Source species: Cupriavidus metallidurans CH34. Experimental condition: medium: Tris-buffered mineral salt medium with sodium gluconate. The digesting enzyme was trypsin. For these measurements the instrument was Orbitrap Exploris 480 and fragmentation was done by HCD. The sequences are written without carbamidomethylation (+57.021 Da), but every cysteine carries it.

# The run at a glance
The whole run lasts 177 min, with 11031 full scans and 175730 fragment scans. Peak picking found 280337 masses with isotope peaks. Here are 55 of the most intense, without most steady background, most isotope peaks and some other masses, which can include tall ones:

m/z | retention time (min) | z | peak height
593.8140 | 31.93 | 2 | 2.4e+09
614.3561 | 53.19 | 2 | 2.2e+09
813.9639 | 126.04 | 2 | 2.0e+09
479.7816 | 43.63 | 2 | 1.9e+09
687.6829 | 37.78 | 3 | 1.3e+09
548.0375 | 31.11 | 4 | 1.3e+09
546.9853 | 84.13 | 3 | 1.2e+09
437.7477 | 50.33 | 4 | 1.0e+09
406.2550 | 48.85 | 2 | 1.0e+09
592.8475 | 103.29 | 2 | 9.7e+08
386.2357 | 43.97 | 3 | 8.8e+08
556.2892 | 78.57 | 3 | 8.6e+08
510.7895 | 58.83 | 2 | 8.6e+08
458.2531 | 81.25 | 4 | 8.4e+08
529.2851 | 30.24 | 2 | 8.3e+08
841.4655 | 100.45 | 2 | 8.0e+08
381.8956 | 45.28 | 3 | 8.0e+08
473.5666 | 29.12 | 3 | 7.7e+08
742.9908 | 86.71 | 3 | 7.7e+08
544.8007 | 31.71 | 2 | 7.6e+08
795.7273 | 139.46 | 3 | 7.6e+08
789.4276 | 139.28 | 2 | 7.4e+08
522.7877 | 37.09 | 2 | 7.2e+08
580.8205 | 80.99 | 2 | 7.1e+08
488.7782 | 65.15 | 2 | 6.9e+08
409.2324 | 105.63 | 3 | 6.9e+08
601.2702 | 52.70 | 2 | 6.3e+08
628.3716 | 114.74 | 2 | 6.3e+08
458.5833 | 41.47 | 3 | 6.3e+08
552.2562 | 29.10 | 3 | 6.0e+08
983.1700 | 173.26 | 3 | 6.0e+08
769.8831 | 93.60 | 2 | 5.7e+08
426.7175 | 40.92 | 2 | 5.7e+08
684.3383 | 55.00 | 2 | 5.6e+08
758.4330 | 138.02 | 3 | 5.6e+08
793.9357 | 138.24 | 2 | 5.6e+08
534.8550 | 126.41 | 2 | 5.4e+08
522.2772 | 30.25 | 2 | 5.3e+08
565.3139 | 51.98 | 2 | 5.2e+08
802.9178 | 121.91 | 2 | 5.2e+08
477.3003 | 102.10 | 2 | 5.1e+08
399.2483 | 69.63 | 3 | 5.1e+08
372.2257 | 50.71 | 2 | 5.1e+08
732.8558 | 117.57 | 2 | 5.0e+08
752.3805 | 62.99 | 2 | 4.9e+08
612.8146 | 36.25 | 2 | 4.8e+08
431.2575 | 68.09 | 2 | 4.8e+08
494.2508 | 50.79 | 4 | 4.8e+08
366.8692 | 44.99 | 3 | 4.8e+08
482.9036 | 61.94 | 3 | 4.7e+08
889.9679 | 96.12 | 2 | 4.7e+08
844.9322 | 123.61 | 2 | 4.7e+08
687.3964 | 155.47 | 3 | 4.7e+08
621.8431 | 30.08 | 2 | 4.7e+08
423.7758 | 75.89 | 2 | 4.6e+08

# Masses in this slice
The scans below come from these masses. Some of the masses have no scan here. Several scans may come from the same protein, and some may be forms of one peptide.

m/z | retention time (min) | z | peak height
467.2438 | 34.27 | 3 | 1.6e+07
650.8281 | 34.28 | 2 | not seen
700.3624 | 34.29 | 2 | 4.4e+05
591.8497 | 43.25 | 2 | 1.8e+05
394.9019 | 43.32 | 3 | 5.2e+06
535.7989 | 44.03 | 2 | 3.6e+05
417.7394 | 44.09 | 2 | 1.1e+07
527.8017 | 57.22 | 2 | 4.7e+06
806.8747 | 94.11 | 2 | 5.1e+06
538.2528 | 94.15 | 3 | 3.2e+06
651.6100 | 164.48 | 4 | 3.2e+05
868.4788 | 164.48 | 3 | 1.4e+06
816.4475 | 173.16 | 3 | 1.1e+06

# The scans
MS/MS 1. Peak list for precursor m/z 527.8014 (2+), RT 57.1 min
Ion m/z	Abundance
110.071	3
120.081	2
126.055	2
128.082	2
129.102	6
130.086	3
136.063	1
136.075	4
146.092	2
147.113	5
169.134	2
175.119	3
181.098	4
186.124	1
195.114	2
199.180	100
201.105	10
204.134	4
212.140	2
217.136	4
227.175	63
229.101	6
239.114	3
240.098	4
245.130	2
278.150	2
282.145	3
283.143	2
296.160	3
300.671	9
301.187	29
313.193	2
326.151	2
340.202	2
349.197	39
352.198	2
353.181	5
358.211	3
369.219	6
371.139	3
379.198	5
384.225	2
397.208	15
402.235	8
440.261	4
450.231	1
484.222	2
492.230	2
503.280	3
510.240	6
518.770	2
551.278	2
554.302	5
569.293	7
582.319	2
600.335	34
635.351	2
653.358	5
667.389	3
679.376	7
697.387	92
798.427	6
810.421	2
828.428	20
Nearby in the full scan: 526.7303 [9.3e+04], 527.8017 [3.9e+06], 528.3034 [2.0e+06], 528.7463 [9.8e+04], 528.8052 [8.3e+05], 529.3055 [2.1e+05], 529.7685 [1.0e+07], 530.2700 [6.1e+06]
First choice: LIMPPTTPGK
Match probability: 0.99
From: Membrane-bound lytic murein transglycosylase B (mltB, Q1LQF8)
Peak assignments:
129.102  y1-18
130.086  y1-17
147.113  y1
186.124  y2-18
195.114  internal-PP
199.180  a2
201.105  internal-MP-28
204.134  y2
217.136  internal-IM-28
227.175  b2
229.101  internal-MP
245.130  internal-IM
278.150  internal-PPT-18
296.160  internal-PPT
300.671  y6^2
301.187  y3
326.151  internal-MPP
340.202  b3-18
349.197  y7^2
384.225  y4-18
397.208  internal-PPTT
402.235  y4
503.280  y5
551.278  internal-PPTTPG
582.319  y6-18
600.335  y6
679.376  y7-18
697.387  y7
810.421  y8-18
828.428  y8

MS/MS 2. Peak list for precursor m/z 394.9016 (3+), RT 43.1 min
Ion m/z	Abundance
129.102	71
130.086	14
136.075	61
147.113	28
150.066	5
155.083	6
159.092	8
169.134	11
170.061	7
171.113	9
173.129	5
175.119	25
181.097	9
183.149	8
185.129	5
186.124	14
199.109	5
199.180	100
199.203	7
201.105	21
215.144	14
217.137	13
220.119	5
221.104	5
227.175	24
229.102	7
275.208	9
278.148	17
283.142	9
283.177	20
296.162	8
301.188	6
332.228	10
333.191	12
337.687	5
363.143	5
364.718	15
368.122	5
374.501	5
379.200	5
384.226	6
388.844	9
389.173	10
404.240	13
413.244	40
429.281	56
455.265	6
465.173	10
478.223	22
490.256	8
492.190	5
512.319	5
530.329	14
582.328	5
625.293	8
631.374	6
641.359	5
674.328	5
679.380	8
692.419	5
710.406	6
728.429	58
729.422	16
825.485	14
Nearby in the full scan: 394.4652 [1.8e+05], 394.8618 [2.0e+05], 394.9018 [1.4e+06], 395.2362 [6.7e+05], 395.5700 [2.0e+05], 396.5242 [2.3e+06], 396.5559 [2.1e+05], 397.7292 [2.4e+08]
Relative to scan 1, this peptide measures about 128.09 Da heavier. Recurring here: scan 1's b2 and y1. Shifted by that mass: that scan's y2 to 332.228 (y3 here), y3 to 429.281 (y4 here), y4 to 530.329 (y5 here), y5 to 631.374 (y6 here), y6 to 728.429 (y7 here).
First choice: LIMPPTTPGKK
Match probability: 0.99
From: Membrane-bound lytic murein transglycosylase B (mltB, Q1LQF8)
Peak assignments:
129.102  y1-18
130.086  y1-17
147.113  y1
155.083  internal-PG
171.113  internal-PT-28
181.097  internal-PT-18
186.124  internal-GK
199.109  internal-PT
199.180  a2
201.105  internal-MP-28
215.144  y4^2
227.175  b2
229.102  internal-MP
275.208  y2
278.148  internal-PPT-18
283.177  internal-PGK
296.162  internal-PPT
332.228  y3
364.718  y7^2
384.226  internal-TPGK
404.240  y8-18^2
413.244  y8^2
429.281  y4
455.265  b4
512.319  y5-18
530.329  y5
582.328  internal-PTTPGK
631.374  y6
728.429  y7
825.485  y8

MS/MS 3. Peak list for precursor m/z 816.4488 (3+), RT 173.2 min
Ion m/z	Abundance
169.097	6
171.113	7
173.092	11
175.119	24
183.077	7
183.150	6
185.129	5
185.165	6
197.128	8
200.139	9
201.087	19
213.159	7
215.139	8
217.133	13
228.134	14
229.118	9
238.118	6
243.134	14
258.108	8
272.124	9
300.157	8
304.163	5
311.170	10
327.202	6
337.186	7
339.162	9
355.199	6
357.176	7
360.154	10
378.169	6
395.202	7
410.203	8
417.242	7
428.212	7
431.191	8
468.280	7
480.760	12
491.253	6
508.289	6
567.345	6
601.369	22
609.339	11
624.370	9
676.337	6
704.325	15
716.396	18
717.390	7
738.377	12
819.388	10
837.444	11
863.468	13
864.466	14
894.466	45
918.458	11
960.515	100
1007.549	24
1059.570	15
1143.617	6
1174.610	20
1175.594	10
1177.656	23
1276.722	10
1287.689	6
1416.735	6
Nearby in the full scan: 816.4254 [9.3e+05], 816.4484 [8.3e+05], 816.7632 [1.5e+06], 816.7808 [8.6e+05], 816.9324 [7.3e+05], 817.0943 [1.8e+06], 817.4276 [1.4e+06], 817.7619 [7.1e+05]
First choice: AEAEFGVPASVIVGIIGVETIYGR
Match probability: 0.90
From: Membrane-bound lytic murein transglycosylase B (mltB, Q1LQF8)
Peak assignments:
173.092  a2
175.119  y1
183.077  b2-18
201.087  b2
272.124  b3
355.199  internal-VPAS
395.202  y3
468.280  internal-PASVI
508.289  y4
567.345  internal-PASVIV
609.339  y5
704.325  b7
738.377  y6
837.444  y7
894.466  y8
1007.549  y9
1177.656  y11
1276.722  y12
Further peaks fit a co-eluting peptide: EAGVAIDYVLEIDVPFDAIIER (3+, m/z 816.43): b3 258.108, y2 304.163, b4 357.176, y3 417.242, b5 428.212, y5 601.369, y6 716.396, b8 819.388, b9 918.458, y8 960.515, y10 1174.610, y11 1287.689, y12 1416.735

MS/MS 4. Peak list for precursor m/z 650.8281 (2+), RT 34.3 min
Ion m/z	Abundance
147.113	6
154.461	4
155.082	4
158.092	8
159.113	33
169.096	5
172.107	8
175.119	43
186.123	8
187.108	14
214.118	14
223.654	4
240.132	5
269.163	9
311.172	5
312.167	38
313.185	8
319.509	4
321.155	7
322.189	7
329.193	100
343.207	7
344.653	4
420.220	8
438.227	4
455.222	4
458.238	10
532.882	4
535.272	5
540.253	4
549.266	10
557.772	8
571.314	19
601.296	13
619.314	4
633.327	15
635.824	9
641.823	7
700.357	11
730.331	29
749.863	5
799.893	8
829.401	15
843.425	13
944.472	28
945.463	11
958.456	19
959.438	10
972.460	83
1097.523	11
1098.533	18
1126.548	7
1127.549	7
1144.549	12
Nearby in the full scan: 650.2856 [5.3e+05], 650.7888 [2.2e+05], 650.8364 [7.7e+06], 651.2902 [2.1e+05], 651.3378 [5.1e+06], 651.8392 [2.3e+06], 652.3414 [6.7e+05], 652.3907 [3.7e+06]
First choice: SVREEEIEPGR
Match probability: 0.99
From: Membrane-bound lytic murein transglycosylase B (mltB, Q1LQF8)
Peak assignments:
155.082  internal-PG
158.092  y1-17
159.113  a2
169.096  b2-18
175.119  y1
187.108  b2
312.167  y3-17
329.193  y3
343.207  b3
455.222  b4-17
458.238  y4
535.272  b9^2
549.266  y9-17^2
557.772  y9^2
571.314  y5
601.296  b5
641.823  precursor-18^2
700.357  y6
730.331  b6
829.401  y7
843.425  b7
944.472  a8
958.456  y8
972.460  b8
1097.523  y9-17
1126.548  b10
1127.549  b10+i

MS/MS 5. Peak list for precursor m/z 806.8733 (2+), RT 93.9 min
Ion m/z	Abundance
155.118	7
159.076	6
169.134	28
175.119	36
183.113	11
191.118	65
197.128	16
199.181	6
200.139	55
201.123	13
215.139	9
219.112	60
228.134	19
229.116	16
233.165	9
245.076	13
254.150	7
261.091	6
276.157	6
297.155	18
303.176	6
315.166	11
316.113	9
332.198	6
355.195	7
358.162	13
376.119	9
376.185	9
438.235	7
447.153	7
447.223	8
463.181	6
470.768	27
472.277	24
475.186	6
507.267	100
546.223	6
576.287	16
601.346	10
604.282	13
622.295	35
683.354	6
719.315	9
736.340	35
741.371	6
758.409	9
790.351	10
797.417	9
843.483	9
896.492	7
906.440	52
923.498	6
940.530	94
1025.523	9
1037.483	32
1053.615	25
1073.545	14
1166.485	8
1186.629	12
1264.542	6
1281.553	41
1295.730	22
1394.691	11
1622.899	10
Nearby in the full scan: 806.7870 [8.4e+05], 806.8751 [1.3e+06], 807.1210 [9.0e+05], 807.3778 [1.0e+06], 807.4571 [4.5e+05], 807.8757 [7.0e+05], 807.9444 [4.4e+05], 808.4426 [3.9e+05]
First choice: AFIDEMVANN[Deamidated]GFQR
Match probability: 0.99
From: Membrane-bound lytic murein transglycosylase B (mltB, Q1LQF8)
Peak assignments:
175.119  y1
191.118  a2
201.123  internal-ID-28
219.112  b2
229.116  internal-ID
245.076  internal-DE
261.091  internal-EM
303.176  y2
332.198  b3
358.162  internal-IDE
376.119  internal-DEM
376.185  internal-FID
447.223  b4
475.186  internal-DEMV
507.267  y4
622.295  y5
719.315  y6-17
736.340  y6
790.351  y7-17
906.440  y8
1037.483  y9
1281.553  y11

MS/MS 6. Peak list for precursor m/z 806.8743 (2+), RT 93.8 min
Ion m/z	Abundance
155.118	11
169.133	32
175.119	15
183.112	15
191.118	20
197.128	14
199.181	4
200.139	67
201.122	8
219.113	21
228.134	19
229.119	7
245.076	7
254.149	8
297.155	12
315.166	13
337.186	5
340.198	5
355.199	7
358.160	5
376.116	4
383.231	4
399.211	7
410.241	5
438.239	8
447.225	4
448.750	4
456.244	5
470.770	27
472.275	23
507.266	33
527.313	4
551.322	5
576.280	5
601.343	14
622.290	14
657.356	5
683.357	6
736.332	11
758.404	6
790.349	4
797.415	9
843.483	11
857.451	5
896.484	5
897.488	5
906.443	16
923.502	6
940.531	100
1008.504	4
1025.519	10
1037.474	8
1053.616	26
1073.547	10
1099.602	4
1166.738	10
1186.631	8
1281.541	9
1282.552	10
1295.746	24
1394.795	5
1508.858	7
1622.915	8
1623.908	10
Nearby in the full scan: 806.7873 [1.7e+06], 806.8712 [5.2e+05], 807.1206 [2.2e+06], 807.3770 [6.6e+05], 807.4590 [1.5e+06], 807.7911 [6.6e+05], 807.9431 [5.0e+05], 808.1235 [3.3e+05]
Same precursor as scan 5 and at about the same time. The peaks in common include scan 5's b4, y1, y4, y5, y6, y8, y9 and y11.
First choice: AFIDEMVANN[Deamidated]GFQR
Match probability: 0.99
From: Membrane-bound lytic murein transglycosylase B (mltB, Q1LQF8)
Peak assignments:
175.119  y1
191.118  a2
219.113  b2
447.225  b4
507.266  y4
622.290  y5
736.332  y6
790.349  y7-17
906.443  y8
1037.474  y9
1281.541  y11
1282.552  y11+i

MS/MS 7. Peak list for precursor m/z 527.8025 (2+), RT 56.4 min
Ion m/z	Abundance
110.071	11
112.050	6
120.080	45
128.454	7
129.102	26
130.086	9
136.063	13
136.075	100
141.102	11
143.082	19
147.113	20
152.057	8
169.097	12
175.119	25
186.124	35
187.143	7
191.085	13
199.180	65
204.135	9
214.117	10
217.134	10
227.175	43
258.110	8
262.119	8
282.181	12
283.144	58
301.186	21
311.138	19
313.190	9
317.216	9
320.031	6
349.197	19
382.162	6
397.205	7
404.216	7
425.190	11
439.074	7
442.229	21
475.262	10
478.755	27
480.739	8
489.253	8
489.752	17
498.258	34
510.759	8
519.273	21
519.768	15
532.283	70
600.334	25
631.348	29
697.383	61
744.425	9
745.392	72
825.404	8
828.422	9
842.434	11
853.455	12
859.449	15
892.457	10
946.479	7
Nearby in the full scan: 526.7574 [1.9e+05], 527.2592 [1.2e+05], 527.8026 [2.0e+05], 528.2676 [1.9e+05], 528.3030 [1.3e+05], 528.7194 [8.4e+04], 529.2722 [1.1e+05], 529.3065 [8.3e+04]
The same precursor as scan 1. The peaks in common include scan 1's b2, y1, y2, y3, y6, y7, y7^2 and y8.
First choice: LIMPPTTPGK
Match probability: 0.99
From: Membrane-bound lytic murein transglycosylase B (mltB, Q1LQF8)
Peak assignments:
129.102  y1-18
130.086  y1-17
147.113  y1
186.124  y2-18
199.180  a2
204.135  y2
227.175  b2
301.186  y3
349.197  y7^2
397.205  internal-PPTT
600.334  y6
697.383  y7
828.422  y8

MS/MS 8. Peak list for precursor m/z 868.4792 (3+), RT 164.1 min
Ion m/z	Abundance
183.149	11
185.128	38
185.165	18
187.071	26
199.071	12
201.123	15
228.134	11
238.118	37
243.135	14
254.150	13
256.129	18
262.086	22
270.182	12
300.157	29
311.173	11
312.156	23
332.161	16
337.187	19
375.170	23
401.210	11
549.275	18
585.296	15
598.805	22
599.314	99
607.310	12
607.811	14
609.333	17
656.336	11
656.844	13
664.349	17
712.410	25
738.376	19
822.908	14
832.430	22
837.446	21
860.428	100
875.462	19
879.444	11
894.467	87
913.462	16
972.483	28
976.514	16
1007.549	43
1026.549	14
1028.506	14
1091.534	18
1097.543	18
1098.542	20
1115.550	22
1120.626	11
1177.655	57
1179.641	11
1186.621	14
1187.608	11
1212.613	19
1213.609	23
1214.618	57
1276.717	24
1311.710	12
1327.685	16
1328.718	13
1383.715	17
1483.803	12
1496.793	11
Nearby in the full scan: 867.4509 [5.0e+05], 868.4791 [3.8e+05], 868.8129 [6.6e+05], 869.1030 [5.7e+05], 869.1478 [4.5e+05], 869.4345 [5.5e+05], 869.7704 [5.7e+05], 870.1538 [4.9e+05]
Compared with scan 3, the neutral mass is about 156.09 Da heavier. Recurring here: scan 3's y5, y6, y7, y8, y9, y11 and y12. Shifted by that mass: scan 3's b7 to 860.428 (b8 here).
First choice: RAEAEFGVPASVIVGIIGVETIYGR
Match probability: 0.99
From: Membrane-bound lytic murein transglycosylase B (mltB, Q1LQF8)
Peak assignments:
238.118  internal-PAS-18
254.150  internal-GVP
256.129  internal-PAS
270.182  internal-IVG
549.275  b11-18^2
598.805  b12-18^2
607.811  b12^2
609.333  y5
664.349  b13^2
738.376  y6
832.430  a8
837.446  y7
860.428  b8
894.467  y8
1007.549  y9
1028.506  b10
1097.543  b11-18
1098.542  b11-17
1115.550  b11
1120.626  y10
1177.655  y11
1179.641  y23-18^2
1186.621  a12
1214.618  b12
1276.717  y12
1327.685  b13
1483.803  b15
Further peaks fit a co-eluting peptide: GELGEVAIM[Oxidation]NLADALDTYIPTPER (3+, m/z 868.77): b2 187.071, b3 300.157, y5 599.314, y7 875.462, y8 976.514, y9 1091.534

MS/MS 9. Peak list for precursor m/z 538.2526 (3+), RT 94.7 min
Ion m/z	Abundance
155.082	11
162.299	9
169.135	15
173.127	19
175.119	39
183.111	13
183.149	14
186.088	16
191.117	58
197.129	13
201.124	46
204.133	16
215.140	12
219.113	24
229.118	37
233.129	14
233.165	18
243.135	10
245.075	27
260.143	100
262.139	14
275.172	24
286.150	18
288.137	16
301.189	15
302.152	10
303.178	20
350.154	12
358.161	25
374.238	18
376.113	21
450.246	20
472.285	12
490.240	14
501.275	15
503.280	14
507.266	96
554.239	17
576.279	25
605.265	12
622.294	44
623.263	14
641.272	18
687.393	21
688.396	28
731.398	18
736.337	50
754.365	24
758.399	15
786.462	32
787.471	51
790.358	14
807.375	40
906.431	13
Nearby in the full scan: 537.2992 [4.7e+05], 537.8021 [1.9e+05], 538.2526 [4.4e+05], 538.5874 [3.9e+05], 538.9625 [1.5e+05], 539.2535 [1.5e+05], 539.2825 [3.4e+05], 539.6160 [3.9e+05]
The same neutral mass as scan 6, at another charge. The peaks in common include scan 6's b2, y1, y4, y5 and y6.
First choice: AFIDEMVANN[Deamidated]GFQR
Match probability: 0.99
From: Membrane-bound lytic murein transglycosylase B (mltB, Q1LQF8)
Peak assignments:
175.119  y1
191.117  a2
219.113  b2
286.150  y2-17
302.152  internal-MVA
303.178  y2
358.161  internal-IDE
450.246  y3
490.240  y4-17
507.266  y4
605.265  y5-17
622.294  y5
736.337  y6
807.375  y7

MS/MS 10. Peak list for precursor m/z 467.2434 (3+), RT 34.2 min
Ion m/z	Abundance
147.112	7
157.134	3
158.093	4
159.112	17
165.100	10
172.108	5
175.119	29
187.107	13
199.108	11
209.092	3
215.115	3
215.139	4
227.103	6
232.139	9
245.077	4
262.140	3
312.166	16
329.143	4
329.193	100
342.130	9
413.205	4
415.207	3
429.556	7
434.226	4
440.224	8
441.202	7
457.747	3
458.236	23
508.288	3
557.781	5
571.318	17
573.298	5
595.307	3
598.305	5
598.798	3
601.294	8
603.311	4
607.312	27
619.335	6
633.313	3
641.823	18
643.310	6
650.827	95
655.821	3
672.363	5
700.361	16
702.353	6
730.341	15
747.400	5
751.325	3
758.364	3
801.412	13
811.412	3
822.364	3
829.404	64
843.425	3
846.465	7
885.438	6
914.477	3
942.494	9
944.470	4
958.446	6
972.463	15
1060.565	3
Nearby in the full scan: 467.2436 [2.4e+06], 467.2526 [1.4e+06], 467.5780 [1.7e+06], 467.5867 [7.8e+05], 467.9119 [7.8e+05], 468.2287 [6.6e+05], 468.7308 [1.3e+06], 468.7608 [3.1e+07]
Relative to scan 4, the neutral mass is about 99.07 Da heavier. Recurring here: scan 4's y1, y3, y4, y8 and y9^2. Shifted by that mass: that scan's b5 to 700.361 (b6 here), b6 to 829.404 (b7 here), b7 to 942.494 (b8 here).
First choice: VSVREEEIEPGR
Match probability: 0.99
From: Membrane-bound lytic murein transglycosylase B (mltB, Q1LQF8)
Peak assignments:
158.093  y1-17
159.112  a2
165.100  y3^2
175.119  y1
187.107  b2
199.108  internal-EP-28
209.092  internal-EP-18
215.115  y2-17
227.103  internal-EP
232.139  y2
312.166  y3-17
329.193  y3
415.207  b7^2
440.224  y4-18
458.236  y4
557.781  y9^2
571.318  b5
598.305  y10-18^2
598.798  y10-17^2
607.312  y10^2
641.823  y11-18^2
650.827  y11^2
672.363  a6
700.361  b6
801.412  a7
829.404  b7
942.494  b8
958.446  y8

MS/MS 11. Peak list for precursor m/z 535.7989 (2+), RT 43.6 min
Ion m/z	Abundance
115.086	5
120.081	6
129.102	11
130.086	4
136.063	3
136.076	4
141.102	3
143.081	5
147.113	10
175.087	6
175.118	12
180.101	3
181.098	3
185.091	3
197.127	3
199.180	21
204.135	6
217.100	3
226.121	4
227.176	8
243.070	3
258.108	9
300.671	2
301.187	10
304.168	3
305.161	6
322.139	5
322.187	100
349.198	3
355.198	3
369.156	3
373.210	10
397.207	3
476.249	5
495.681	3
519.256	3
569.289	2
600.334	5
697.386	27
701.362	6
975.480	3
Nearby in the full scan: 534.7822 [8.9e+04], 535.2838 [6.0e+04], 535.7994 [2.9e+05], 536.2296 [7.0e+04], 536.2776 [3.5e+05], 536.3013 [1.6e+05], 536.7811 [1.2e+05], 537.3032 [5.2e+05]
Against scan 7, the neutral mass is about 15.99 Da heavier. The peaks in common include that scan's b2, y1, y2, y3, y6, y7 and y7^2.
First choice: LIM[Oxidation]PPTTPGK
Match probability: 0.99
From: Membrane-bound lytic murein transglycosylase B (mltB, Q1LQF8)
Peak assignments:
129.102  y1-18
130.086  y1-17
147.113  y1
199.180  a2
204.135  y2
227.176  b2
300.671  y6^2
301.187  y3
349.198  y7^2
397.207  internal-PPTT
600.334  y6
697.386  y7

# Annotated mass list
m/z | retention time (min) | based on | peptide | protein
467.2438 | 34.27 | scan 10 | VSVREEEIEPGR | mltB
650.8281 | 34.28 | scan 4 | SVREEEIEPGR | mltB
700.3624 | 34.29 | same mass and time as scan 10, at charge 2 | VSVREEEIEPGR | mltB
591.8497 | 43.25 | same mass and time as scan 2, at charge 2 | LIMPPTTPGKK | mltB
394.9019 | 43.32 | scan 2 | LIMPPTTPGKK | mltB
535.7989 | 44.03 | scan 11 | LIM[Oxidation]PPTTPGK | mltB
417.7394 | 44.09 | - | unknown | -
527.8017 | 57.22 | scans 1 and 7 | LIMPPTTPGK | mltB
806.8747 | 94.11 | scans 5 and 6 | AFIDEMVANN[Deamidated]GFQR | mltB
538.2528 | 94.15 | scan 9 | AFIDEMVANN[Deamidated]GFQR | mltB
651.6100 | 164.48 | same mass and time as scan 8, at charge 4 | RAEAEFGVPASVIVGIIGVETIYGR | mltB
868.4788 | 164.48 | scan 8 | RAEAEFGVPASVIVGIIGVETIYGR | mltB
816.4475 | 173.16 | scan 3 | AEAEFGVPASVIVGIIGVETIYGR | mltB

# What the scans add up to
- Scans 1, 2, 3, 4, 5, 6, 7, 8, 9, 10 and 11: 7 peptides of Membrane-bound lytic murein transglycosylase B (mltB, Q1LQF8). These scans cover residues 79-90, 99-112, 131-141 and 172-196 of its 408 residues.